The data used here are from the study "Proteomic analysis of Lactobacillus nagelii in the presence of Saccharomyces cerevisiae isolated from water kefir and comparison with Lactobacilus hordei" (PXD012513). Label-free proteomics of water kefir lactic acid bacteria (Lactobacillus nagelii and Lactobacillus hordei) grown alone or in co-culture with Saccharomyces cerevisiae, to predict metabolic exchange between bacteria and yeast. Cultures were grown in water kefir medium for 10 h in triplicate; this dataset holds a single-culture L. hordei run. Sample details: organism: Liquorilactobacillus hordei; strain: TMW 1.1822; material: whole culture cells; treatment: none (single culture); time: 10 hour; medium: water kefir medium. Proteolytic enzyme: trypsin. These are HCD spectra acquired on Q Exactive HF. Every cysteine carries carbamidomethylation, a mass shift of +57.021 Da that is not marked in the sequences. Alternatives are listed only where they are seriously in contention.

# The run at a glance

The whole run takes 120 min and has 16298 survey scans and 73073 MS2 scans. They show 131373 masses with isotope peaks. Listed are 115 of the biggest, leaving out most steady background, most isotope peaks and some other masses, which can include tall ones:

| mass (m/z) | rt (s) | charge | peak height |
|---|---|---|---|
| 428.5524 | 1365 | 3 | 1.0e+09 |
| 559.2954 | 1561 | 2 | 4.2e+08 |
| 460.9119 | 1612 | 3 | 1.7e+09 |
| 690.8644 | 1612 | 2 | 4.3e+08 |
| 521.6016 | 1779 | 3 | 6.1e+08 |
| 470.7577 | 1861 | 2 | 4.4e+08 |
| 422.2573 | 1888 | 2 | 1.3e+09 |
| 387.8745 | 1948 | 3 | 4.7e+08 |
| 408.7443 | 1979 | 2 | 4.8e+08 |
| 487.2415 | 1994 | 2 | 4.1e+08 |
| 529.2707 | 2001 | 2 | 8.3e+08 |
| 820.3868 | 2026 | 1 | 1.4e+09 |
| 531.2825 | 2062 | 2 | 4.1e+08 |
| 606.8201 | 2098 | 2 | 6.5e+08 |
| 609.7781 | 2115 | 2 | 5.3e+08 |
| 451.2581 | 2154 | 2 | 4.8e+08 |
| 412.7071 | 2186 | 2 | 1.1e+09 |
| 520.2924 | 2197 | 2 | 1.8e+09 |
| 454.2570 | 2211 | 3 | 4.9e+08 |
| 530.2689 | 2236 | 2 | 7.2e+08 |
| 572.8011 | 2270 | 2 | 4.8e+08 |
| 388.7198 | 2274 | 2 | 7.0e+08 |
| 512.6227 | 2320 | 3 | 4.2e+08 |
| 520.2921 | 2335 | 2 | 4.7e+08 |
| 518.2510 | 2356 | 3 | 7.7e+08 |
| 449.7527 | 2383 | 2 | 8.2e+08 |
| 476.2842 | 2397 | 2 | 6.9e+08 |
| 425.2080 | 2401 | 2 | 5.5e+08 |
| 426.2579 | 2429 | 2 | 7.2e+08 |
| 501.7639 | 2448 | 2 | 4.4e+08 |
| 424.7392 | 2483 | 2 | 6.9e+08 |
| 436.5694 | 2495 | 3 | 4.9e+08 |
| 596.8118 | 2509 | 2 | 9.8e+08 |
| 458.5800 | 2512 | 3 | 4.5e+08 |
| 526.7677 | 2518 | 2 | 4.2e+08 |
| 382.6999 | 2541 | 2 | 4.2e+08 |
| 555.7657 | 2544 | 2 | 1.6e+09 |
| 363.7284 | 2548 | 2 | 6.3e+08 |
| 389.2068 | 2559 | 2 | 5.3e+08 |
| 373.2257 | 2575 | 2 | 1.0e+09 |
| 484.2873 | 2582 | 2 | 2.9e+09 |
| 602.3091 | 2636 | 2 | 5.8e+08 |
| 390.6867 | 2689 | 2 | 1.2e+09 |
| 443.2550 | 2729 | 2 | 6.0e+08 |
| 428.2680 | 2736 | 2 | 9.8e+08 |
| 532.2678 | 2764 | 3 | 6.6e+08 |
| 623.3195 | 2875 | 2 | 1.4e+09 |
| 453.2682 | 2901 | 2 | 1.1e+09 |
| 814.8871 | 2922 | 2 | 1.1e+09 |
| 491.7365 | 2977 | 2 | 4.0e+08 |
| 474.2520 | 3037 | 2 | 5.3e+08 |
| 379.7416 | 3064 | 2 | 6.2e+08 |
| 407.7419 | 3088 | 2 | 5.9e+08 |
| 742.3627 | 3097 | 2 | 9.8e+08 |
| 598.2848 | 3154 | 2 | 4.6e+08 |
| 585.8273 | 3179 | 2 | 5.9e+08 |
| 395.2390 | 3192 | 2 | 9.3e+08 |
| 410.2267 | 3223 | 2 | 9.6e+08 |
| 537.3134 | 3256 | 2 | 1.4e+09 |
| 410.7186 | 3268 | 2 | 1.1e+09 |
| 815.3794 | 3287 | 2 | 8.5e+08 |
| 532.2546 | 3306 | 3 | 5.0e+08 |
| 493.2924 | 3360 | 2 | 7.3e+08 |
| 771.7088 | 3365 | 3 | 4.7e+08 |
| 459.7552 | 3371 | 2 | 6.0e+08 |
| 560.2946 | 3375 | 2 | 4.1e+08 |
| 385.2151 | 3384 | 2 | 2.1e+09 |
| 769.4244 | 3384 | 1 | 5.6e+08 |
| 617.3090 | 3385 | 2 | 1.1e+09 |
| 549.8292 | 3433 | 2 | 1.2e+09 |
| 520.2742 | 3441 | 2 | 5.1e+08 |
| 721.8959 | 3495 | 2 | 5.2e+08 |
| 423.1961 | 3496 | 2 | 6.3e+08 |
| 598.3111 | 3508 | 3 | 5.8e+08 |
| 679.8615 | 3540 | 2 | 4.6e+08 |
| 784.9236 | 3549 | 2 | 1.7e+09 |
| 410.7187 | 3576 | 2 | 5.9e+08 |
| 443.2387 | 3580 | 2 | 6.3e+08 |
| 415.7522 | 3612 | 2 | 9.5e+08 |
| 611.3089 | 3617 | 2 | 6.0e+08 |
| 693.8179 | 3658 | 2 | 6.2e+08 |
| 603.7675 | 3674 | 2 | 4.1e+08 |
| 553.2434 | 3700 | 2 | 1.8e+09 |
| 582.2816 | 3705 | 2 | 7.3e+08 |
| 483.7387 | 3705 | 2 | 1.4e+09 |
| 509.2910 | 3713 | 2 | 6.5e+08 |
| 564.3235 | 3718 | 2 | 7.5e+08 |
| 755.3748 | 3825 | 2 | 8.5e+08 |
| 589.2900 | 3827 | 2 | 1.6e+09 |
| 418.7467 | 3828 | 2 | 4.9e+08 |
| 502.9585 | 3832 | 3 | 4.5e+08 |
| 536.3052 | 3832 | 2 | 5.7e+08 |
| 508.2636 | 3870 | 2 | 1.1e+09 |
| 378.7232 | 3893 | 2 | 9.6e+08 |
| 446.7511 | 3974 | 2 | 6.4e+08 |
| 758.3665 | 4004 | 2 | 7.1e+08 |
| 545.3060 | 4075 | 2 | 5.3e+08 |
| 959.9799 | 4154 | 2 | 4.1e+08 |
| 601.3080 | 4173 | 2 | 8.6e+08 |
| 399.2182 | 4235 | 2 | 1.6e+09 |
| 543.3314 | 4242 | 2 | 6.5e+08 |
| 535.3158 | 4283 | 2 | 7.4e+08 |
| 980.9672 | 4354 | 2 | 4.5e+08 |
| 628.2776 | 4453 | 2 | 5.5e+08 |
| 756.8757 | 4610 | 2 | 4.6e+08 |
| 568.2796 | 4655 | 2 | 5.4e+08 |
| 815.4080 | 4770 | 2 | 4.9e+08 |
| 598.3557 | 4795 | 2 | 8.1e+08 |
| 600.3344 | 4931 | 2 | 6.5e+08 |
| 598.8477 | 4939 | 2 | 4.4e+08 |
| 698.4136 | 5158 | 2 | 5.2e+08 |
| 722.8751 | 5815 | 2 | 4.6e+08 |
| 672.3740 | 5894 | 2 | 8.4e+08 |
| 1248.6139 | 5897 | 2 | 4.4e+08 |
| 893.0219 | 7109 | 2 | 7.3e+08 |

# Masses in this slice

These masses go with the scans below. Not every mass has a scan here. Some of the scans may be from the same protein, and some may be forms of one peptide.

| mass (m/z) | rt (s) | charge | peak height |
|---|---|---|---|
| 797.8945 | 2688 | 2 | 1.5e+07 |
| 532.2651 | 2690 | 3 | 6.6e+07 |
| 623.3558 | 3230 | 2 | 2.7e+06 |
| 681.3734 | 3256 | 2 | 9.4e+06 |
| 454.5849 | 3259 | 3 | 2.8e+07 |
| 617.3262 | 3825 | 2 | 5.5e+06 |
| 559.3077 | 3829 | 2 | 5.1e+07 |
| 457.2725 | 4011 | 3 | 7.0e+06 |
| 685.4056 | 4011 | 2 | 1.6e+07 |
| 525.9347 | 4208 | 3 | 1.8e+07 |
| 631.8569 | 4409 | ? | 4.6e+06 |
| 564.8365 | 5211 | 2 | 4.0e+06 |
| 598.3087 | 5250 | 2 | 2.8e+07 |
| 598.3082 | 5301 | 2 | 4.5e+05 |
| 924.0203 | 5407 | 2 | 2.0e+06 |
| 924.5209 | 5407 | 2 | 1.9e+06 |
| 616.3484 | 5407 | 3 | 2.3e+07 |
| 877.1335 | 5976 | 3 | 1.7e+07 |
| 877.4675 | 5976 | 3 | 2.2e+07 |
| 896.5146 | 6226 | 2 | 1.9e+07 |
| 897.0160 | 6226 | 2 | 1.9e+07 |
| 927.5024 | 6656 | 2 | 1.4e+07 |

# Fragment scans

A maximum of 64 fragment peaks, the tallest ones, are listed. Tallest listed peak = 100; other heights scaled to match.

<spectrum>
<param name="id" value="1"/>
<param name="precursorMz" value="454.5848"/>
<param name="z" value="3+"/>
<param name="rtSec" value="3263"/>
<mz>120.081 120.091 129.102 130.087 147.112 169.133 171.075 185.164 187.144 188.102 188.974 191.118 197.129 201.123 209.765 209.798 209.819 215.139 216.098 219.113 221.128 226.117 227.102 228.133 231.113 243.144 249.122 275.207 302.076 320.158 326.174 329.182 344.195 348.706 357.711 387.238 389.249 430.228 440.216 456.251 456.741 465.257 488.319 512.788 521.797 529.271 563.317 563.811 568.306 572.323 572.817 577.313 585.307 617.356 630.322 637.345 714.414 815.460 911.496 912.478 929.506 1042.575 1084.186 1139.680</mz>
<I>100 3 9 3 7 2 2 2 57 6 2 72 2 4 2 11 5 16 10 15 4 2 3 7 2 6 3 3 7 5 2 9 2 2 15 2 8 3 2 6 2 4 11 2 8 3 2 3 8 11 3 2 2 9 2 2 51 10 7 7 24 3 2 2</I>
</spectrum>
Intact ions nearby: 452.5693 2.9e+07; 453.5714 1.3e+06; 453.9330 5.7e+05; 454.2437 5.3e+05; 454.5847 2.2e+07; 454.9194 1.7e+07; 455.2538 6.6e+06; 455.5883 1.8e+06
Leading candidate: AFTLNTPEVNKK (99%)
Interpreted peaks: {"147.112": "y1 +K", "275.207": "y2 +K", "389.249": "y3 +N", "488.319": "y4 +V", "617.356": "y5 +E", "714.414": "y6 +P", "357.711": "y6²⁺", "815.460": "y7 +T", "929.506": "y8 +N", "465.257": "y8²⁺", "1042.575": "y9 +L", "521.797": "y9²⁺", "572.323": "y10²⁺ +T", "219.113": "b2 +AF", "320.158": "b3 +T", "129.102": "y1-H2O", "130.087": "y1-NH3", "348.706": "y6-H2O²⁺", "911.496": "y8-H2O", "912.478": "y8-NH3", "456.251": "y8-H2O²⁺", "456.741": "y8-NH3²⁺", "512.788": "y9-H2O²⁺", "563.317": "y10-H2O²⁺", "563.811": "y10-NH3²⁺", "637.345": "y11-NH3²⁺", "529.271": "b5-H2O", "630.322": "b6-H2O", "191.118": "a2", "187.144": "int TL-CO", "188.102": "int NT-CO", "197.129": "int TL-H2O", "215.139": "int TL", "216.098": "int NT", "221.128": "int FT-CO", "227.102": "int PE", "228.133": "int LN", "231.113": "int FT-H2O", "243.144": "int NK", "249.122": "int FT", "329.182": "int TLN", "430.228": "int TLNT", "440.216": "int PEVN", "568.306": "int PEVNK", "120.081": "imm F"}

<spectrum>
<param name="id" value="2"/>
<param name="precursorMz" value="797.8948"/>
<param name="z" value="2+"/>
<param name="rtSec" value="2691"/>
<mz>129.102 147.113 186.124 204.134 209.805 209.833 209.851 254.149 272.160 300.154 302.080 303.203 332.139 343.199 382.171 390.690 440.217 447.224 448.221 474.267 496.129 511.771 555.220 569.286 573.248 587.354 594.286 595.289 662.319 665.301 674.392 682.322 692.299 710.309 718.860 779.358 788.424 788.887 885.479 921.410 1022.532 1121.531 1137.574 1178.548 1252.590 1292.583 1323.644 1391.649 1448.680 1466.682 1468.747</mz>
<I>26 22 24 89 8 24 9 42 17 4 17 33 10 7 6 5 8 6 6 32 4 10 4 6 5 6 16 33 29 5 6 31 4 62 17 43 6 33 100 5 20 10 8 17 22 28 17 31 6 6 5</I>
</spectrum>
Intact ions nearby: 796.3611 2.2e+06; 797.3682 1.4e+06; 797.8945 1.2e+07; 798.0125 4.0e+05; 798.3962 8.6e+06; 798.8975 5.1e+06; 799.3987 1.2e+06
Leading candidate: GTIADDHPNSLGNVGK (99%)
Interpreted peaks: {"147.113": "y1 +K", "204.134": "y2 +G", "303.203": "y3 +V", "474.267": "y5 +GN", "587.354": "y6 +L", "674.392": "y7 +S", "788.424": "y8 +N", "885.479": "y9 +P", "1022.532": "y10 +H", "511.771": "y10²⁺", "1137.574": "y11 +D", "569.286": "y11²⁺", "1252.590": "y12 +D", "1323.644": "y13 +A", "662.319": "y13²⁺", "718.860": "y14²⁺ +I", "272.160": "b3 +GTI", "343.199": "b4 +A", "573.248": "b6 +DD", "710.309": "b7 +H", "921.410": "b9 +PN", "1121.531": "b11 +SL", "1178.548": "b12 +G", "1292.583": "b13 +N", "1391.649": "b14 +V", "1448.680": "b15 +G", "129.102": "y1-H2O", "186.124": "y2-H2O", "254.149": "b3-H2O", "440.217": "b5-H2O", "692.299": "b7-H2O", "788.887": "prec-H2O²⁺", "300.154": "int IAD"}

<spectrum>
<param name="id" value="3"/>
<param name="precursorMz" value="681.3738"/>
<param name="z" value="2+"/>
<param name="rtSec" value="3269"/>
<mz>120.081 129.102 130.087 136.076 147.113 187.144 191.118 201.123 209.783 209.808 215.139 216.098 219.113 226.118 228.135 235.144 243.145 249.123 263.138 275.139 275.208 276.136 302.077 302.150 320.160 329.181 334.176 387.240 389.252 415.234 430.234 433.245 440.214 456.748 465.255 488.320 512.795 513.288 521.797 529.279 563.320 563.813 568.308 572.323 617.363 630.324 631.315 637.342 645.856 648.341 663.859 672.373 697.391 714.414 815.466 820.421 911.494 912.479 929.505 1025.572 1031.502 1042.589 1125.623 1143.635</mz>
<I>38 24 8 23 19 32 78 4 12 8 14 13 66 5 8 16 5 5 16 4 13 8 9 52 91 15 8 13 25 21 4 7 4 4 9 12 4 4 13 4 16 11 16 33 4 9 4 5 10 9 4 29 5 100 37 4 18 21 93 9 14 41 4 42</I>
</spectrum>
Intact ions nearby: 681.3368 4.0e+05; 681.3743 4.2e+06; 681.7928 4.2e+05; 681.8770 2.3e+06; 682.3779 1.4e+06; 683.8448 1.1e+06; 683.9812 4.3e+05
Same neutral mass as scan 1, at another charge and at about the same time. Shared peaks include that scan's y5, y6, y7, y8, y8²⁺, y9, y9²⁺ and y10²⁺.
Leading candidate: AFTLNTPEVNKK (99%)
Interpreted peaks: {"147.113": "y1 +K", "275.208": "y2 +K", "389.252": "y3 +N", "488.320": "y4 +V", "617.363": "y5 +E", "714.414": "y6 +P", "815.466": "y7 +T", "929.505": "y8 +N", "465.255": "y8²⁺", "1042.589": "y9 +L", "521.797": "y9²⁺", "1143.635": "y10 +T", "572.323": "y10²⁺", "645.856": "y11²⁺ +F", "219.113": "b2 +AF", "320.160": "b3 +T", "433.245": "b4 +L", "648.341": "b6 +NT", "129.102": "y1-H2O", "130.087": "y1-NH3", "697.391": "y6-NH3", "911.494": "y8-H2O", "912.479": "y8-NH3", "456.748": "y8-NH3²⁺", "1025.572": "y9-NH3", "512.795": "y9-H2O²⁺", "513.288": "y9-NH3²⁺", "1125.623": "y10-H2O", "563.320": "y10-H2O²⁺", "563.813": "y10-NH3²⁺", "637.342": "y11-NH3²⁺", "302.150": "b3-H2O", "415.234": "b4-H2O", "529.279": "b5-H2O", "630.324": "b6-H2O", "191.118": "a2", "672.373": "prec-H2O²⁺", "187.144": "int TL-CO", "215.139": "int TL", "216.098": "int NT", "228.135": "int LN", "243.145": "int NK", "249.123": "int FT", "329.181": "int TLN", "440.214": "int PEVN", "568.308": "int PEVNK", "120.081": "imm F"}

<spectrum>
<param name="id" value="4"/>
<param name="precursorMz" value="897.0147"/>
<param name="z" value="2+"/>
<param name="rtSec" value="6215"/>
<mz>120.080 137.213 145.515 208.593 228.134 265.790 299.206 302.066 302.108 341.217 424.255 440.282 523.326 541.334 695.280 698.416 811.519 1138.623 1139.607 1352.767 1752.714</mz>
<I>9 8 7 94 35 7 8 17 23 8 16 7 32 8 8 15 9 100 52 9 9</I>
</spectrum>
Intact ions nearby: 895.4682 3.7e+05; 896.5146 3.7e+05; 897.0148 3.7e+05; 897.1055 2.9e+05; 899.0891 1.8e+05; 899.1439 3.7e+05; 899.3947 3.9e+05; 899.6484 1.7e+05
Leading candidate: GVAVLTIPDDIPNQVLK as its M+1 isotope (90%)
Interpreted peaks: {"698.416": "y6", "811.519": "y7 +I", "1138.623": "y10 +PDD", "1352.767": "y12 +TI", "228.134": "b3 +GVA", "440.282": "b5 +VL", "541.334": "b6 +T", "523.326": "b6-H2O", "341.217": "int QVL"}

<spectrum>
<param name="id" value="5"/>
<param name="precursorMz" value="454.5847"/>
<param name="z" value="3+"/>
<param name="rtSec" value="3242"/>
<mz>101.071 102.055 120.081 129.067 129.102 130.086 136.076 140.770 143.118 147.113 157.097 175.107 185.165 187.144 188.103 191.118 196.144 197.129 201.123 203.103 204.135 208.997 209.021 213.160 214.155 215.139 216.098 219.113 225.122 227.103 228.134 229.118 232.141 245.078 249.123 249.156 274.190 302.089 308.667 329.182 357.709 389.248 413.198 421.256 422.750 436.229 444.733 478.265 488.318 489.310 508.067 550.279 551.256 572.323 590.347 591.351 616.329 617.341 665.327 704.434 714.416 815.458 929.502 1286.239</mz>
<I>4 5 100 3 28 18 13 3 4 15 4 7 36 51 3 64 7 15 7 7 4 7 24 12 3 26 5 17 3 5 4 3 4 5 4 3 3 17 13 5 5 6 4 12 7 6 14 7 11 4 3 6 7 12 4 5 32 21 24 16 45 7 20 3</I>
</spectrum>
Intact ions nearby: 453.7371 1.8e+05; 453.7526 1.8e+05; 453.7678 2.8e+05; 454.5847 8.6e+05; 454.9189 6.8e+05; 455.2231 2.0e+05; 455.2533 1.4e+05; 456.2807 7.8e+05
The same precursor as scan 1 and at about the same time. Recurring here: that scan's y1, y3, y4, y6, y6²⁺, y7, y8 and y10²⁺.
Leading candidate: AFTLNTPEVNKK (99%)
Interpreted peaks: {"147.113": "y1 +K", "389.248": "y3 +NK", "488.318": "y4 +V", "714.416": "y6 +PE", "357.709": "y6²⁺", "815.458": "y7 +T", "929.502": "y8 +N", "572.323": "y10²⁺ +TL", "219.113": "b2 +AF", "129.102": "y1-H2O", "130.086": "y1-NH3", "191.118": "a2", "329.182": "int TLN", "102.055": "imm E", "120.081": "imm F"}

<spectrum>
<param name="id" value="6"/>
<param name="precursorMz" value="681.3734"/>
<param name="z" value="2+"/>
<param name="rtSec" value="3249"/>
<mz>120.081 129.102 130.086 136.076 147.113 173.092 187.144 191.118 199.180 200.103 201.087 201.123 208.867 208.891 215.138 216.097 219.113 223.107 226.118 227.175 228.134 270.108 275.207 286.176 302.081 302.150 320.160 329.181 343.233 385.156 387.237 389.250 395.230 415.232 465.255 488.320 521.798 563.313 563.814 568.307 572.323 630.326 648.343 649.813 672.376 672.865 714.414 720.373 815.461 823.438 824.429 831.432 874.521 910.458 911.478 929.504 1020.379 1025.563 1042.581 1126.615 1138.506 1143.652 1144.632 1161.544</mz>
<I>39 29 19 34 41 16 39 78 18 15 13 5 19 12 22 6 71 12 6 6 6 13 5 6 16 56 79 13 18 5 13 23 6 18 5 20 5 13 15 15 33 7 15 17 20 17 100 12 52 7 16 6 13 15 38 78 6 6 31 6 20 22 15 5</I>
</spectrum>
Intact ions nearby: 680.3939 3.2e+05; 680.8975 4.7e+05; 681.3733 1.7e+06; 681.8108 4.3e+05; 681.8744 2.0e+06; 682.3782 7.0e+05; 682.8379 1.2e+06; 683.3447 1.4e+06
Same neutral mass as scan 5, in a different charge state and at about the same time. Shared peaks include that scan's b2, y1, y3, y4, y6, y7, y8 and y10²⁺.
Leading candidate: AFTLNTPEVNKK (99%)
Interpreted peaks: {"147.113": "y1 +K", "275.207": "y2 +K", "389.250": "y3 +N", "488.320": "y4 +V", "714.414": "y6 +PE", "815.461": "y7 +T", "929.504": "y8 +N", "465.255": "y8²⁺", "1042.581": "y9 +L", "521.798": "y9²⁺", "572.323": "y10²⁺ +T", "219.113": "b2 +AF", "320.160": "b3 +T", "129.102": "y1-H2O", "130.086": "y1-NH3", "1025.563": "y9-NH3", "1126.615": "y10-NH3", "563.313": "y10-H2O²⁺", "563.814": "y10-NH3²⁺", "302.150": "b3-H2O", "415.232": "b4-H2O", "630.326": "b6-H2O", "191.118": "a2", "672.376": "prec-H2O²⁺", "672.865": "prec-NH3²⁺", "187.144": "int TL-CO", "215.138": "int TL", "216.097": "int NT", "228.134": "int LN", "329.181": "int TLN", "568.307": "int PEVNK", "120.081": "imm F"}

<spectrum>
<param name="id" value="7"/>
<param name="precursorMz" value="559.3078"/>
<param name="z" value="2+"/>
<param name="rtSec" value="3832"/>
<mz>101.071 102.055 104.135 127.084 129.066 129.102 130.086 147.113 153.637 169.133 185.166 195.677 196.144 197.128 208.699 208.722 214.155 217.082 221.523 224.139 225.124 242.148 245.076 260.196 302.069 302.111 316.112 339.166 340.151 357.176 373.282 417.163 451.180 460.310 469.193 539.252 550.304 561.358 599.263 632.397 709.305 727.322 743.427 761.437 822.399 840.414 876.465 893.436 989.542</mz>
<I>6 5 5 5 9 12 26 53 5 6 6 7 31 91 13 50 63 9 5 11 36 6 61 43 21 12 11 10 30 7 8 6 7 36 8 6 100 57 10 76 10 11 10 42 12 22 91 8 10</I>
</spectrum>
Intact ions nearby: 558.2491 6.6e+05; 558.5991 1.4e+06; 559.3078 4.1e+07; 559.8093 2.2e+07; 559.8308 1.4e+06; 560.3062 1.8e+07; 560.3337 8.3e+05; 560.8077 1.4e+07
Leading candidate: QLDEATSLIK (99%)
Interpreted peaks: {"147.113": "y1 +K", "260.196": "y2 +I", "373.282": "y3 +L", "460.310": "y4 +S", "561.358": "y5 +T", "632.397": "y6 +A", "761.437": "y7 +E", "876.465": "y8 +D", "989.542": "y9 +L", "242.148": "b2 +QL", "357.176": "b3 +D", "129.102": "y1-H2O", "130.086": "y1-NH3", "743.427": "y7-H2O", "224.139": "b2-H2O", "225.124": "b2-NH3", "339.166": "b3-H2O", "340.151": "b3-NH3", "469.193": "b4-NH3", "539.252": "b5-H2O", "727.322": "b7-H2O", "840.414": "b8-H2O", "101.071": "a1", "214.155": "a2", "550.304": "prec-H2O²⁺", "217.082": "int DE-CO", "245.076": "int DE", "316.112": "int DEA", "417.163": "int DEAT", "102.055": "imm E"}

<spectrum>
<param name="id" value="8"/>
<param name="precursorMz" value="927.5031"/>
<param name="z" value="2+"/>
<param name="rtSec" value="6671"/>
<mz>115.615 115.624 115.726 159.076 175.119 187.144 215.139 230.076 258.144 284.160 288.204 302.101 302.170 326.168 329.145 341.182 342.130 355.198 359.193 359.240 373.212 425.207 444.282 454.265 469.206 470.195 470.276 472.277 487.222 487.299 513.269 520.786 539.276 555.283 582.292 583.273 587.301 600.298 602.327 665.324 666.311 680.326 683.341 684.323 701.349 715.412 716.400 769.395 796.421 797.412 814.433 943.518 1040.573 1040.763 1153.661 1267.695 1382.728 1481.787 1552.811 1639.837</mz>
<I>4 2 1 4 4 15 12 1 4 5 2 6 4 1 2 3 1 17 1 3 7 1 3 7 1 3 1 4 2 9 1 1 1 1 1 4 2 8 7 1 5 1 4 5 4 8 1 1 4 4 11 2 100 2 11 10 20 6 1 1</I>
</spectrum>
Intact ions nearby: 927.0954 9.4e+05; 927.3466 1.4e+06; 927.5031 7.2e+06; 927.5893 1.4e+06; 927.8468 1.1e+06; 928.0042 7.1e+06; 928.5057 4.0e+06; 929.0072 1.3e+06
Leading candidate: TISAVDNLPEVIDQAIR (99%)
Interpreted peaks: {"175.119": "y1 +R", "288.204": "y2 +I", "359.240": "y3 +A", "487.299": "y4 +Q", "602.327": "y5 +D", "715.412": "y6 +I", "943.518": "y8 +EV", "1040.573": "y9 +P", "520.786": "y9²⁺", "1153.661": "y10 +L", "1267.695": "y11 +N", "1382.728": "y12 +D", "1481.787": "y13 +V", "1552.811": "y14 +A", "1639.837": "y15 +S", "215.139": "b2 +TI", "302.170": "b3 +S", "373.212": "b4 +A", "472.277": "b5 +V", "587.301": "b6 +D", "701.349": "b7 +N", "814.433": "b8 +L", "470.276": "y4-NH3", "284.160": "b3-H2O", "355.198": "b4-H2O", "454.265": "b5-H2O", "683.341": "b7-H2O", "684.323": "b7-NH3", "796.421": "b8-H2O", "797.412": "b8-NH3", "187.144": "a2", "444.282": "a5", "159.076": "int SA", "230.076": "int DN", "258.144": "int SAV", "326.168": "int PEV", "329.145": "int VDN"}

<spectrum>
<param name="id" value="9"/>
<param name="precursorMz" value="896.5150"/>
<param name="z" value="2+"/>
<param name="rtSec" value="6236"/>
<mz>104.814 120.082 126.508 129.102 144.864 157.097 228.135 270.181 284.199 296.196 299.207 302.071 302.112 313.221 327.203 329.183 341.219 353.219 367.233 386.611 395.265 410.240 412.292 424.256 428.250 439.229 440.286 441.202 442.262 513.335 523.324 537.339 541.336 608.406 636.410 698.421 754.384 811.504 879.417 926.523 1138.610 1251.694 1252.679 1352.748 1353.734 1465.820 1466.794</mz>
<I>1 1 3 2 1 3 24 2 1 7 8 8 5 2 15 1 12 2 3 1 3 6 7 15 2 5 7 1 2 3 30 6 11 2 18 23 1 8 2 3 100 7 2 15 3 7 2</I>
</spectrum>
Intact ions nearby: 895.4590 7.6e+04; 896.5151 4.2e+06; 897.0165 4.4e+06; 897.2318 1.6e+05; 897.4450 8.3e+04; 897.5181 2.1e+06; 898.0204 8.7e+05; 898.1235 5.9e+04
Leading candidate: GVAVLTIPDDIPNQVLK (99%)
Interpreted peaks: {"698.421": "y6", "811.504": "y7 +I", "926.523": "y8 +D", "1138.610": "y10 +PD", "1251.694": "y11 +I", "1352.748": "y12 +T", "1465.820": "y13 +L", "157.097": "b2 +GV", "228.135": "b3 +A", "327.203": "b4 +V", "440.286": "b5 +L", "541.336": "b6 +T", "523.324": "b6-H2O", "636.410": "b7-H2O", "129.102": "a2", "299.207": "a4", "412.292": "a5", "270.181": "int VAV", "284.199": "int AVL", "341.219": "int QVL", "439.229": "int PNQV"}

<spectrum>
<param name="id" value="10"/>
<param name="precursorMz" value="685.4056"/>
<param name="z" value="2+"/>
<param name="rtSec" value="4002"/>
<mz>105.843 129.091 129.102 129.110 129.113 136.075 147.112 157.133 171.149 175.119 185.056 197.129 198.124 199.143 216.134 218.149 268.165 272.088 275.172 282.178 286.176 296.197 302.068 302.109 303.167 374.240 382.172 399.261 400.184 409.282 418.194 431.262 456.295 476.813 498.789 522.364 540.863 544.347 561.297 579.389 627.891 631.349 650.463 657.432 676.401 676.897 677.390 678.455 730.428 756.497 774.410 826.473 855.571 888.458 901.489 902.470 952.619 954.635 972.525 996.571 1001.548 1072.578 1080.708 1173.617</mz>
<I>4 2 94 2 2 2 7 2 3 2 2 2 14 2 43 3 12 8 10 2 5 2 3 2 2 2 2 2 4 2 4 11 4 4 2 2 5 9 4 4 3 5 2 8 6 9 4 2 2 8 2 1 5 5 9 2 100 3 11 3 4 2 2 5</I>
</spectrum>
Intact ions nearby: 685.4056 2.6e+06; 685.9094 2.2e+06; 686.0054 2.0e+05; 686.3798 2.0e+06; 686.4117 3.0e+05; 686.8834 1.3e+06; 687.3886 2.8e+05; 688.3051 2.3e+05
Leading candidate: DSSKPVVLLGVGAK (99%)
Interpreted peaks: {"147.112": "y1 +K", "218.149": "y2 +A", "275.172": "y3 +G", "374.240": "y4 +V", "431.262": "y5 +G", "544.347": "y6 +L", "657.432": "y7 +L", "756.497": "y8 +V", "855.571": "y9 +V", "952.619": "y10 +P", "476.813": "y10²⁺", "1080.708": "y11 +K", "540.863": "y11²⁺", "627.891": "y13²⁺ +SS", "418.194": "b4", "826.473": "b8", "996.571": "b10 +LG", "498.789": "b10²⁺", "129.102": "y1-H2O", "185.056": "b2-H2O", "272.088": "b3-H2O", "400.184": "b4-H2O", "676.401": "prec-H2O²⁺", "676.897": "prec-NH3²⁺", "197.129": "int PV", "198.124": "int SK-H2O", "216.134": "int SK", "296.197": "int PVV", "303.167": "int SSK", "409.282": "int PVVL", "522.364": "int PVVLL", "579.389": "int PVVLLG"}
Probably co-isolated: VVTALNNVGLSER, charge 2, m/z 686.38; its peaks: y1 175.119, b2 199.143, y5 561.297, y7 774.410, y8 888.458, y10 1072.578, y11 1173.617

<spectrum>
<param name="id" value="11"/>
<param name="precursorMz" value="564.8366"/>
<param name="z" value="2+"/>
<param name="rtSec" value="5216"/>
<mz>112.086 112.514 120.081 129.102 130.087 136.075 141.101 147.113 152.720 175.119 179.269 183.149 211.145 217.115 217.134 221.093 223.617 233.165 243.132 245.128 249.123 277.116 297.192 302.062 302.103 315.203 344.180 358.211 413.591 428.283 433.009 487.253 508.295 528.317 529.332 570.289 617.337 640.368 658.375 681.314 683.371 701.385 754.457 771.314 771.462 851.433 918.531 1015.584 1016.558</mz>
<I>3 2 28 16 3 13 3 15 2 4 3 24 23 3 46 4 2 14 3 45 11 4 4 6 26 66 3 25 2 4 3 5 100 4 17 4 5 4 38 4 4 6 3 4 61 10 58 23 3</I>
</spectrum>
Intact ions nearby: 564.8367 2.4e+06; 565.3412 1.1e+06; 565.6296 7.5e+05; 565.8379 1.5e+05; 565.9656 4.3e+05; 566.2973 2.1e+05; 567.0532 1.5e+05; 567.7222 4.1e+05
Leading candidate: IPFIETLPAK (99%)
Interpreted peaks: {"147.113": "y1 +K", "315.203": "y3 +PA", "428.283": "y4 +L", "529.332": "y5 +T", "658.375": "y6 +E", "771.462": "y7 +I", "918.531": "y8 +F", "1015.584": "y9 +P", "508.295": "y9²⁺", "211.145": "b2 +IP", "358.211": "b3 +F", "701.385": "b6 +IET", "129.102": "y1-H2O", "130.087": "y1-NH3", "297.192": "y3-H2O", "640.368": "y6-H2O", "683.371": "b6-H2O", "183.149": "a2", "217.134": "int PF-CO", "243.132": "int IE", "245.128": "int PF", "344.180": "int IET", "487.253": "int PFIE", "120.081": "imm F"}

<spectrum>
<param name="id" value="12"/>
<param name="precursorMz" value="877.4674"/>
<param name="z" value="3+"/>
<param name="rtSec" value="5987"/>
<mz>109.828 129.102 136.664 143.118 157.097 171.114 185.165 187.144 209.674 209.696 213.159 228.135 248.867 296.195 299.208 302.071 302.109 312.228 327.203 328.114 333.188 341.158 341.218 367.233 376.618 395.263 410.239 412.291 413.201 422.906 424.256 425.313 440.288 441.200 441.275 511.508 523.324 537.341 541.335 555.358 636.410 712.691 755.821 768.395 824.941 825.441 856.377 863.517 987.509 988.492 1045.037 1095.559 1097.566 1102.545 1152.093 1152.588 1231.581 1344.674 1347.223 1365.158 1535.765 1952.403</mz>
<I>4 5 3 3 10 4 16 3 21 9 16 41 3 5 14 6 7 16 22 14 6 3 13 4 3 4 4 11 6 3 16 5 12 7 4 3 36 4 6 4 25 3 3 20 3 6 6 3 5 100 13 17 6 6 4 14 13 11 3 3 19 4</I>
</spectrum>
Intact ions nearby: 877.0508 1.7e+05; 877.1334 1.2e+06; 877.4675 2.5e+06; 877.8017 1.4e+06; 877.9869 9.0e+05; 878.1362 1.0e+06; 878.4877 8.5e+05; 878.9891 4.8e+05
Leading candidate: GVAVLTIPDDIPNQVLKGEYSSSAR as its M+1 isotope (90%)
Interpreted peaks: {"333.188": "y3 +SAR", "856.377": "y8", "1097.566": "y10 +LK", "1535.765": "y14", "768.395": "y14²⁺", "824.941": "y15²⁺ +I", "988.492": "y18²⁺ +PDD", "1045.037": "y19²⁺ +I", "1095.559": "y20²⁺ +T", "1152.093": "y21²⁺ +L", "157.097": "b2 +GV", "228.135": "b3 +A", "327.203": "b4 +V", "440.288": "b5 +L", "541.335": "b6 +T", "523.324": "b6-H2O", "636.410": "b7-H2O", "129.102": "a2", "299.208": "a4", "412.291": "a5", "143.118": "int VA-CO", "171.114": "int VA", "185.165": "int VL-CO", "213.159": "int VL", "328.114": "int PDD", "341.218": "int QVL", "441.200": "int IPDD", "825.441": "y15²⁺ M+1", "1152.588": "y21²⁺ M+1"}

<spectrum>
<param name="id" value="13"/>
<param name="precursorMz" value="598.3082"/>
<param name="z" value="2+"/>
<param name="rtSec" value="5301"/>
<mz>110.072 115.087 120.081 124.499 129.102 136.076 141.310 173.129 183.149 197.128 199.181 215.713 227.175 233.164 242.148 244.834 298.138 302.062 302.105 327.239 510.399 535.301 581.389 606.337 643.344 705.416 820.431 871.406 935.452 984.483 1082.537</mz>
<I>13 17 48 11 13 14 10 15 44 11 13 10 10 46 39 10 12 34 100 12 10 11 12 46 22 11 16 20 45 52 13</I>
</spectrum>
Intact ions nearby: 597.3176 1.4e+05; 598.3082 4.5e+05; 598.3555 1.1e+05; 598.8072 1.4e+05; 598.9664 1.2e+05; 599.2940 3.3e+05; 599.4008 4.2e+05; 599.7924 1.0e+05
Leading candidate: LFDDVAVFNR (99%)
Interpreted peaks: {"535.301": "y4", "606.337": "y5 +A", "705.416": "y6 +V", "820.431": "y7 +D", "935.452": "y8 +D", "1082.537": "y9 +F", "233.164": "a2", "120.081": "imm F"}

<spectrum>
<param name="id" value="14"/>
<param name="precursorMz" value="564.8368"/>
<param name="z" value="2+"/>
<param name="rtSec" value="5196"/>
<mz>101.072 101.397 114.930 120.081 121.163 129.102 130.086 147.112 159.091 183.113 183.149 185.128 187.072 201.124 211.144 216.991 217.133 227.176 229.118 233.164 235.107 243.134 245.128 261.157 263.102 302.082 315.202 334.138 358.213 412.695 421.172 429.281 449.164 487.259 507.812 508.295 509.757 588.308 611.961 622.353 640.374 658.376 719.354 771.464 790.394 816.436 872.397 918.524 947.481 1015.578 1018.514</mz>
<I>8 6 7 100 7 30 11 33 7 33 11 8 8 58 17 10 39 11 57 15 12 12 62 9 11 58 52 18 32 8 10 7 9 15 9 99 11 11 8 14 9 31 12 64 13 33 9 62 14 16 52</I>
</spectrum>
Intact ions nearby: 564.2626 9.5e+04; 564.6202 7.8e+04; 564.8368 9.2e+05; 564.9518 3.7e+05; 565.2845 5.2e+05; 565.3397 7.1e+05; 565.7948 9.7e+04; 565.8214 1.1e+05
The same precursor as scan 11 and at about the same time. The peaks in common include that scan's b3, y1, y3, y6, y7, y8, y9 and y9²⁺.
Leading candidate: IPFIETLPAK (99%)
Interpreted peaks: {"147.112": "y1 +K", "315.202": "y3 +PA", "658.376": "y6 +ETL", "771.464": "y7 +I", "918.524": "y8 +F", "1015.578": "y9 +P", "508.295": "y9²⁺", "211.144": "b2 +IP", "358.213": "b3 +F", "129.102": "y1-H2O", "130.086": "y1-NH3", "201.124": "y2-NH3", "640.374": "y6-H2O", "183.149": "a2", "217.133": "int PF-CO", "233.164": "int FI-CO", "243.134": "int IE", "245.128": "int PF", "261.157": "int FI", "120.081": "imm F"}

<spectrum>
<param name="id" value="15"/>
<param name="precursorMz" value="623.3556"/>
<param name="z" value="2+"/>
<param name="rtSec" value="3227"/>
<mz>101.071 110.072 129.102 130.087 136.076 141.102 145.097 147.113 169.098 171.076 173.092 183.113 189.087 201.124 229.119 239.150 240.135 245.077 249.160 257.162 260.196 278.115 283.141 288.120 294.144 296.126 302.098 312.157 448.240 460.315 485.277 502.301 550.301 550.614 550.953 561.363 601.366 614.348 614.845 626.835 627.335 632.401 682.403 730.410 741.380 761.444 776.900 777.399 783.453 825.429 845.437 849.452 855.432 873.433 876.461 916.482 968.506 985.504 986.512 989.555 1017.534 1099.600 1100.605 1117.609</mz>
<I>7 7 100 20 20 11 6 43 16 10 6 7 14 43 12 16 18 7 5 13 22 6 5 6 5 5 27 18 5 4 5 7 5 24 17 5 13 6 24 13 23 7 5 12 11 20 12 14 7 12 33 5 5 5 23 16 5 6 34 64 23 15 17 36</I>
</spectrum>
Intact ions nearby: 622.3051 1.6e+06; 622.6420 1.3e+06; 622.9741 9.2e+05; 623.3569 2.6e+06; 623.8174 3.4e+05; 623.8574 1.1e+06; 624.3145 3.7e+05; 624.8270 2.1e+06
Against scan 7, this peptide measures about 128.10 Da heavier. The peaks in common include scan 7's y1, y2, y4, y5, y6, y7, y8 and y9. Moved by the same mass: scan 7's b3 to 485.277 (b4 here).
Leading candidate: KQLDEATSLIK (99%)
Interpreted peaks: {"147.113": "y1 +K", "260.196": "y2 +I", "460.315": "y4 +SL", "561.363": "y5 +T", "632.401": "y6 +A", "761.444": "y7 +E", "876.461": "y8 +D", "989.555": "y9 +L", "1117.609": "y10 +Q", "257.162": "b2 +KQ", "485.277": "b4 +LD", "873.433": "b8", "986.512": "b9 +L", "1099.600": "b10 +I", "550.301": "b10²⁺", "129.102": "y1-H2O", "130.087": "y1-NH3", "1100.605": "y10-NH3", "239.150": "b2-H2O", "240.135": "b2-NH3", "855.432": "b8-H2O", "968.506": "b9-H2O", "614.348": "prec-H2O²⁺", "614.845": "prec-NH3²⁺", "145.097": "int AT-CO", "171.076": "int TS-H2O", "173.092": "int AT", "183.113": "int SL-H2O", "189.087": "int TS", "201.124": "int SL", "245.077": "int DE", "101.071": "imm Q"}
Probably co-isolated: EVTADEVNAAVK, charge 2, m/z 623.32; its peaks: b2 229.119, y5 502.301, y6 601.366, y7 730.410, y8 845.437

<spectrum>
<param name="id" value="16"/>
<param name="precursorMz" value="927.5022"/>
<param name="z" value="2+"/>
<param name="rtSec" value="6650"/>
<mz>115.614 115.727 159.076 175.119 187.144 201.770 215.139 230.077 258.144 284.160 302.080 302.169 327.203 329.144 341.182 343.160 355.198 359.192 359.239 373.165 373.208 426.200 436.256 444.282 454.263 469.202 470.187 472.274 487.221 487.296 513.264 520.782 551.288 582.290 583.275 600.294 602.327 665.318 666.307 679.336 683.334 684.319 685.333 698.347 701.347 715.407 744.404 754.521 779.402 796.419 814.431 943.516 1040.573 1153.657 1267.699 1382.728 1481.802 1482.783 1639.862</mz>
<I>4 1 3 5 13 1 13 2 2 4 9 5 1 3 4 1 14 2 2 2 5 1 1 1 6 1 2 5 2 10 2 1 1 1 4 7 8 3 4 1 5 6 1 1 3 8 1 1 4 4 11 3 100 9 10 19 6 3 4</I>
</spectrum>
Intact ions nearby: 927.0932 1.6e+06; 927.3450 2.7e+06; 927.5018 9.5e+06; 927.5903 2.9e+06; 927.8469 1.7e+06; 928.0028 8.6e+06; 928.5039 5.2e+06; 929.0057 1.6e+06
The same precursor as scan 8 and at about the same time. Shared peaks include that scan's y8, y9, y9²⁺, y10, y11, y12, y13 and y15.
Leading candidate: TISAVDNLPEVIDQAIR (99%)
Interpreted peaks: {"175.119": "y1 +R", "359.239": "y3 +AI", "487.296": "y4 +Q", "602.327": "y5 +D", "715.407": "y6 +I", "943.516": "y8 +EV", "1040.573": "y9 +P", "520.782": "y9²⁺", "1153.657": "y10 +L", "1267.699": "y11 +N", "1382.728": "y12 +D", "1481.802": "y13 +V", "1639.862": "y15 +SA", "215.139": "b2 +TI", "302.169": "b3 +S", "373.208": "b4 +A", "472.274": "b5 +V", "701.347": "b7 +DN", "814.431": "b8 +L", "284.160": "b3-H2O", "355.198": "b4-H2O", "454.263": "b5-H2O", "683.334": "b7-H2O", "684.319": "b7-NH3", "796.419": "b8-H2O", "187.144": "a2", "444.282": "a5", "159.076": "int SA", "230.077": "int DN", "258.144": "int SAV", "329.144": "int VDN", "343.160": "int DNL"}

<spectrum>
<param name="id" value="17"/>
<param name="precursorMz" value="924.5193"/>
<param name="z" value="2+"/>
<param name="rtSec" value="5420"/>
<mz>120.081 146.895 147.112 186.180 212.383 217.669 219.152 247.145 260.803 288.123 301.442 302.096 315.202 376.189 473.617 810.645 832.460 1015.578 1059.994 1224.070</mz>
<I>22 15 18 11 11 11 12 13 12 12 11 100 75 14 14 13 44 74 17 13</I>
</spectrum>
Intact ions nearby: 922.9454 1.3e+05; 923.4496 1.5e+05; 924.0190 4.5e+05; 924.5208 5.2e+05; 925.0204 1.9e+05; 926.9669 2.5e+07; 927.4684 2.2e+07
Leading candidate: FVETNKIPFIETLPAK as its M+1 isotope (90%)
Interpreted peaks: {"147.112": "y1 +K", "315.202": "y3 +PA", "1015.578": "y9", "247.145": "b2 +FV", "376.189": "b3 +E", "832.460": "b7", "219.152": "a2", "120.081": "imm F"}

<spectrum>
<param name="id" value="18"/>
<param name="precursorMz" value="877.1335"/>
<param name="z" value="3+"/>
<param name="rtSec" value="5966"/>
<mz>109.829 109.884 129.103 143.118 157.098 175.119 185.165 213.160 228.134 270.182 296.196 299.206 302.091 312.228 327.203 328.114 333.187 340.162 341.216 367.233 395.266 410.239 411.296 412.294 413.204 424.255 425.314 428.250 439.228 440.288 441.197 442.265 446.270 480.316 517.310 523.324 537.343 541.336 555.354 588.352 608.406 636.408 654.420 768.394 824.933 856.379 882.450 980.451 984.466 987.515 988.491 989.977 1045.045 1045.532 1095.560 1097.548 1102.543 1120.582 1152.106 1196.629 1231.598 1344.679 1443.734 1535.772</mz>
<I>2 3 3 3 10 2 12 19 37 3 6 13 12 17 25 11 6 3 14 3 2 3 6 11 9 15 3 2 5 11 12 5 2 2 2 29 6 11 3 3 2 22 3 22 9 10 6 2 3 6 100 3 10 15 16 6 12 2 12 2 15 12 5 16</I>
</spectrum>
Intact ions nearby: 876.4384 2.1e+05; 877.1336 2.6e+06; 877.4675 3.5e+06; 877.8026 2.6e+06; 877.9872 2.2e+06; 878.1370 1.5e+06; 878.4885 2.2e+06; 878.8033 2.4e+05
Against scan 9, this peptide measures about 837.36 Da heavier. The peaks in common include that scan's b2, b3, b4, b5 and b6. Shifted by that mass: scan 9's y6 to 1535.772 (y14 here).
Leading candidate: GVAVLTIPDDIPNQVLKGEYSSSAR (99%)
Interpreted peaks: {"175.119": "y1 +R", "333.187": "y3 +SA", "856.379": "y8", "984.466": "y9 +K", "1097.548": "y10 +L", "1196.629": "y11 +V", "1535.772": "y14 +PNQ", "768.394": "y14²⁺", "824.933": "y15²⁺ +I", "882.450": "y16²⁺ +D", "988.491": "y18²⁺ +PD", "1045.045": "y19²⁺ +I", "1095.560": "y20²⁺ +T", "1152.106": "y21²⁺ +L", "157.098": "b2 +GV", "228.134": "b3 +A", "327.203": "b4 +V", "440.288": "b5 +L", "541.336": "b6 +T", "654.420": "b7 +I", "523.324": "b6-H2O", "636.408": "b7-H2O", "129.103": "a2", "299.206": "a4", "412.294": "a5", "270.182": "int VAV", "328.114": "int PDD", "340.162": "int PNQ", "341.216": "int QVL", "428.250": "int LKGE", "439.228": "int PNQV", "441.197": "int IPDD"}
Probably co-isolated: VLVVLEDGNDLAALSAR, charge 2, m/z 877.99; its peaks: b2 213.160, b3 312.228, b4 411.296, y4 446.270, y5 517.310, y11 1102.543, y12 1231.598, y13 1344.679

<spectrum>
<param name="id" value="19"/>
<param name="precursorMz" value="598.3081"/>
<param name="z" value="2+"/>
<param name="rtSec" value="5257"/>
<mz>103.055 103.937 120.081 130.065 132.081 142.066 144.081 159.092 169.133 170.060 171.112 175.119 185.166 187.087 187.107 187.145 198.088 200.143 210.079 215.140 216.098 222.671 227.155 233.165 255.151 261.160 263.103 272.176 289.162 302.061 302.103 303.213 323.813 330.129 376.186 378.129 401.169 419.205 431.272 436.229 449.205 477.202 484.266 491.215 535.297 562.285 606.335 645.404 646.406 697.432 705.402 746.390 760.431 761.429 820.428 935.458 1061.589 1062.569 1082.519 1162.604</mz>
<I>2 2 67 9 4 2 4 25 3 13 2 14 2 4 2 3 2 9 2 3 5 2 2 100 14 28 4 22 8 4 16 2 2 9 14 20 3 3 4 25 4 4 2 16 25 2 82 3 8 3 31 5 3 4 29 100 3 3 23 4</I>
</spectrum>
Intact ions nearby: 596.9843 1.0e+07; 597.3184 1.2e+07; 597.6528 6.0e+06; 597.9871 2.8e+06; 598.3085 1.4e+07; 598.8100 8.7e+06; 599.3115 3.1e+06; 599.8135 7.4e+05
The same precursor as scan 13. Recurring here: scan 13's y4, y5, y6, y7, y8 and y9.
Leading candidate: LFDDVAVFNR (99%)
Interpreted peaks: {"175.119": "y1 +R", "289.162": "y2 +N", "436.229": "y3 +F", "535.297": "y4 +V", "606.335": "y5 +A", "705.402": "y6 +V", "820.428": "y7 +D", "935.458": "y8 +D", "1082.519": "y9 +F", "261.160": "b2 +LF", "376.186": "b3 +D", "491.215": "b4 +D", "419.205": "y3-NH3", "233.165": "a2", "171.112": "int VA", "263.103": "int FD", "330.129": "int DDV", "378.129": "int FDD", "401.169": "int DDVA", "120.081": "imm F"}

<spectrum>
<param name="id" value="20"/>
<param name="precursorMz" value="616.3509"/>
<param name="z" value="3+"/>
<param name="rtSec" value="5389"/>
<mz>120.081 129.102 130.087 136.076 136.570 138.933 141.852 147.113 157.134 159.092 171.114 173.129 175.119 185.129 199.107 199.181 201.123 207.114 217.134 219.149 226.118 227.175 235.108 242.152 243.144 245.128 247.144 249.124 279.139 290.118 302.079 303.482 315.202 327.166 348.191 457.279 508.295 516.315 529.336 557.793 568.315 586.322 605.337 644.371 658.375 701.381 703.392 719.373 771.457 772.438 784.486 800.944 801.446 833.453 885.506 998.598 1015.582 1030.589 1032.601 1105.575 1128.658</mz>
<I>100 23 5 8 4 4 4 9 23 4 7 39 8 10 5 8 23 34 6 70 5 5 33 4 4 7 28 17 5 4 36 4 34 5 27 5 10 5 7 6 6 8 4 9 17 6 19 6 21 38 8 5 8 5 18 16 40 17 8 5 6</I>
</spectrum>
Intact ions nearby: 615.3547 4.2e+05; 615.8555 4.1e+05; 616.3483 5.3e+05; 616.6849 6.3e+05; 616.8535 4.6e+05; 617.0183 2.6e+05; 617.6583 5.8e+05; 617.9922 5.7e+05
Relative to scan 14, this peptide measures about 718.37 Da heavier. Shared peaks include scan 14's y1, y3, y6, y7, y9 and y9²⁺.
Leading candidate: FVETNKIPFIETLPAK (99%)
Interpreted peaks: {"147.113": "y1 +K", "315.202": "y3 +PA", "529.336": "y5 +TL", "658.375": "y6 +E", "771.457": "y7 +I", "1015.582": "y9 +PF", "508.295": "y9²⁺", "1128.658": "y10 +I", "800.944": "y14²⁺", "247.144": "b2 +FV", "719.373": "b6", "129.102": "y1-H2O", "130.087": "y1-NH3", "201.123": "y2-NH3", "586.322": "b10-H2O²⁺", "701.381": "b12-H2O²⁺", "219.149": "a2", "348.191": "a3", "217.134": "int PF-CO", "243.144": "int NK", "245.128": "int PF", "457.279": "int TNKI", "120.081": "imm F", "801.446": "y14²⁺ M+1"}

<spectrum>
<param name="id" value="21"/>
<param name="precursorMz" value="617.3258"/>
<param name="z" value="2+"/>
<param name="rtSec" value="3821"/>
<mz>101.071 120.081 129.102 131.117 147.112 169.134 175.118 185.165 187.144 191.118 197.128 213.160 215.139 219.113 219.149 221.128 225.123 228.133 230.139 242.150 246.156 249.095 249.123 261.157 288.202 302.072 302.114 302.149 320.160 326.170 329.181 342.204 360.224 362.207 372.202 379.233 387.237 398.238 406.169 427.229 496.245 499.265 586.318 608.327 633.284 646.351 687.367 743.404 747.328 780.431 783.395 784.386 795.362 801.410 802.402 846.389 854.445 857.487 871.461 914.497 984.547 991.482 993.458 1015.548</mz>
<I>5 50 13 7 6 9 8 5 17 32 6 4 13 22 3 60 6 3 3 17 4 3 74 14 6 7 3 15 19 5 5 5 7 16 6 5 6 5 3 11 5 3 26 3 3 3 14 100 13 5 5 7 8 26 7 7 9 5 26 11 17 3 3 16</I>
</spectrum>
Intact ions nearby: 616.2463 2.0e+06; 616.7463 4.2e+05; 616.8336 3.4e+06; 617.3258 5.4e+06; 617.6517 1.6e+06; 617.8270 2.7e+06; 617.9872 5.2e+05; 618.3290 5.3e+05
Relative to scan 6, this peptide measures about 128.10 Da lighter. Shared peaks include that scan's b2, b3 and y1. Moved by the same mass: scan 6's y3 to 261.157 (y2 here), y4 to 360.224 (y3 here), y6 to 586.318 (y5 here), y7 to 687.367 (y6 here), y8 to 801.410 (y7 here).
Leading candidate: AFTLNTPEVNK (99%)
Interpreted peaks: {"147.112": "y1 +K", "261.157": "y2 +N", "360.224": "y3 +V", "586.318": "y5 +PE", "687.367": "y6 +T", "801.410": "y7 +N", "914.497": "y8 +L", "1015.548": "y9 +T", "219.113": "b2 +AF", "320.160": "b3 +T", "129.102": "y1-H2O", "783.395": "y7-H2O", "784.386": "y7-NH3", "499.265": "y9-H2O²⁺", "302.149": "b3-H2O", "191.118": "a2", "608.327": "prec-H2O²⁺", "326.170": "int PEV", "329.181": "int TLN", "120.081": "imm F"}
Probably co-isolated: TFIQPTQELR, charge 2, m/z 616.84; its peaks: y1 175.118, b2 249.123, y2 288.202, b3 362.207, y5 646.351, y6 743.404, y7 871.461, y8 984.547

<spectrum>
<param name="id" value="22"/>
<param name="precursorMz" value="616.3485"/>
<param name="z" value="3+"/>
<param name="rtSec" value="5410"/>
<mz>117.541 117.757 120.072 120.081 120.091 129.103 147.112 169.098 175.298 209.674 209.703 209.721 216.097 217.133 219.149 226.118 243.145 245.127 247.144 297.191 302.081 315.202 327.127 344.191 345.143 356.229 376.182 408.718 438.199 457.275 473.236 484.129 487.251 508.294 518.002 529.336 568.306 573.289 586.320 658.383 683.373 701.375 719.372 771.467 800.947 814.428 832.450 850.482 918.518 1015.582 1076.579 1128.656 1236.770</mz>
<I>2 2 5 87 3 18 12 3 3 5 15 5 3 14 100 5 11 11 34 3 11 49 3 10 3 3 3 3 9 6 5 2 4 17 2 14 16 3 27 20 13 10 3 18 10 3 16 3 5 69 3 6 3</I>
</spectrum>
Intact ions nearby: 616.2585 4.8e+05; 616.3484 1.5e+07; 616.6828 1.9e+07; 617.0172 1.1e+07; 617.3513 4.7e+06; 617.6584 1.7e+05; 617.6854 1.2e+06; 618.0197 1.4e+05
Same precursor as scan 20 and at about the same time. Shared peaks include scan 20's y3, y5, y6, y7, y9, y9²⁺, y10 and y14²⁺.
Leading candidate: FVETNKIPFIETLPAK (99%)
Interpreted peaks: {"147.112": "y1 +K", "315.202": "y3 +PA", "529.336": "y5 +TL", "658.383": "y6 +E", "771.467": "y7 +I", "918.518": "y8 +F", "1015.582": "y9 +P", "508.294": "y9²⁺", "1128.656": "y10 +I", "800.947": "y14²⁺", "850.482": "y15²⁺ +V", "247.144": "b2 +FV", "376.182": "b3 +E", "719.372": "b6 +TNK", "832.450": "b7 +I", "1076.579": "b9 +PF", "129.103": "y1-H2O", "297.191": "y3-H2O", "586.320": "b10-H2O²⁺", "219.149": "a2", "169.098": "int PA", "216.097": "int TN", "217.133": "int PF-CO", "243.145": "int NK", "245.127": "int PF", "344.191": "int TNK", "356.229": "int NKI", "457.275": "int TNKI", "473.236": "int ETNK", "487.251": "int PFIE", "120.081": "imm F"}

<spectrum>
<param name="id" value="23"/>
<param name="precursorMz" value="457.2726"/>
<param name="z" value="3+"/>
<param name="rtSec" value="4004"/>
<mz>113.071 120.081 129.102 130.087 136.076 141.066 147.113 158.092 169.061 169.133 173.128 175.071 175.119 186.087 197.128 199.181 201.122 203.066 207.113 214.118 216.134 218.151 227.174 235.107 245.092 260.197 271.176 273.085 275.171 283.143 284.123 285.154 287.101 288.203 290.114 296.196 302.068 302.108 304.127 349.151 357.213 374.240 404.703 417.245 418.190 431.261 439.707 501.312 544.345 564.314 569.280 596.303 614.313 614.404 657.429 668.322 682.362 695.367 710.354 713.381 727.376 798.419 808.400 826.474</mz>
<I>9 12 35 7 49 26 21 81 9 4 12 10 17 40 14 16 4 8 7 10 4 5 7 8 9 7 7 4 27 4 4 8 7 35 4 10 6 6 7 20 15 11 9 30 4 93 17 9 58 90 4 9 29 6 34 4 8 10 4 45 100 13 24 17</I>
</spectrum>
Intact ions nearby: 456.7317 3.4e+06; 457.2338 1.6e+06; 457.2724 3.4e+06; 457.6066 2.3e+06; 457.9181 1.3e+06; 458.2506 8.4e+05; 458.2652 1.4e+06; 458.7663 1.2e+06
Same neutral mass as scan 10, at another charge and at about the same time. The peaks in common include that scan's b8, y1, y2, y3, y4, y5, y6 and y7.
Leading candidate: DSSKPVVLLGVGAK (99%)
Interpreted peaks: {"147.113": "y1 +K", "218.151": "y2 +A", "275.171": "y3 +G", "374.240": "y4 +V", "431.261": "y5 +G", "216.134": "y5²⁺", "544.345": "y6 +L", "657.429": "y7 +L", "203.066": "b2 +DS", "418.190": "b4 +SK", "614.313": "b6 +PV", "713.381": "b7 +V", "826.474": "b8 +L", "129.102": "y1-H2O", "130.087": "y1-NH3", "201.122": "y2-NH3", "357.213": "y4-NH3", "596.303": "b6-H2O", "695.367": "b7-H2O", "175.071": "a2", "214.118": "int GVG", "285.154": "int GVGA", "296.196": "int PVV"}
Probably co-isolated: NAYFELR, charge 2, m/z 456.73; its peaks: y1 175.119, b2 186.087, y2 288.203, b3 349.151, y3 417.245, y4 564.314, y5 727.376, y6 798.419

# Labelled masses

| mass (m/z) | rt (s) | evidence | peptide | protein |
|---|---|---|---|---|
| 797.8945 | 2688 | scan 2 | GTIADDHPNSLGNVGK | Pyruvate oxidase (A0A3Q8CAW1) |
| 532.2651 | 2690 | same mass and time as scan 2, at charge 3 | GTIADDHPNSLGNVGK | Pyruvate oxidase (A0A3Q8CAW1) |
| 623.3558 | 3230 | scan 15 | KQLDEATSLIK | Pyruvate oxidase (A0A3Q8CAW1) |
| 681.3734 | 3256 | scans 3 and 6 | AFTLNTPEVNKK | Pyruvate oxidase (A0A3Q8CAW1) |
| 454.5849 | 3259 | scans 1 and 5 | AFTLNTPEVNKK | Pyruvate oxidase (A0A3Q8CAW1) |
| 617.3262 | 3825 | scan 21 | AFTLNTPEVNK | Pyruvate oxidase (A0A3Q8CAW1) |
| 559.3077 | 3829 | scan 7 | QLDEATSLIK | Pyruvate oxidase (A0A3Q8CAW1) |
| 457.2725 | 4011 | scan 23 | DSSKPVVLLGVGAK | Pyruvate oxidase (A0A3Q8CAW1) |
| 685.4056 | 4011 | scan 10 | DSSKPVVLLGVGAK | Pyruvate oxidase (A0A3Q8CAW1) |
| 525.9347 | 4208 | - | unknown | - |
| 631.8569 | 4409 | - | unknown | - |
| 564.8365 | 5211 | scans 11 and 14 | IPFIETLPAK | Pyruvate oxidase (A0A3Q8CAW1) |
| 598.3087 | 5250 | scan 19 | LFDDVAVFNR | Pyruvate oxidase (A0A3Q8CAW1) |
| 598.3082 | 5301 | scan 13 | LFDDVAVFNR | Pyruvate oxidase (A0A3Q8CAW1) |
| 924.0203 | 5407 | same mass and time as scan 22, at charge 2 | FVETNKIPFIETLPAK | Pyruvate oxidase (A0A3Q8CAW1) |
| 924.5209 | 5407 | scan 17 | FVETNKIPFIETLPAK as its M+1 isotope | Pyruvate oxidase (A0A3Q8CAW1) |
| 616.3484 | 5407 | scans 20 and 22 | FVETNKIPFIETLPAK | Pyruvate oxidase (A0A3Q8CAW1) |
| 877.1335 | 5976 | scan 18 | GVAVLTIPDDIPNQVLKGEYSSSAR | Pyruvate oxidase (A0A3Q8CAW1) |
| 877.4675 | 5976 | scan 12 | GVAVLTIPDDIPNQVLKGEYSSSAR as its M+1 isotope | Pyruvate oxidase (A0A3Q8CAW1) |
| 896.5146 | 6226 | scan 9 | GVAVLTIPDDIPNQVLK | Pyruvate oxidase (A0A3Q8CAW1) |
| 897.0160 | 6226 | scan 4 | GVAVLTIPDDIPNQVLK as its M+1 isotope | Pyruvate oxidase (A0A3Q8CAW1) |
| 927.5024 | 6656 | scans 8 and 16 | TISAVDNLPEVIDQAIR | Pyruvate oxidase (A0A3Q8CAW1) |

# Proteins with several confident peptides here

- Scans 1, 2, 3, 4, 5, 6, 7, 8, 9, 10, 11, 12, 13, 14, 15, 16, 17, 18, 19, 20, 21, 22 and 23: 12 peptides of Pyruvate oxidase (BSQ49_00895, A0A3Q8CAW1, Liquorilactobacillus hordei). These scans cover residues 122-148, 155-215 and 224-255 of its 578 residues.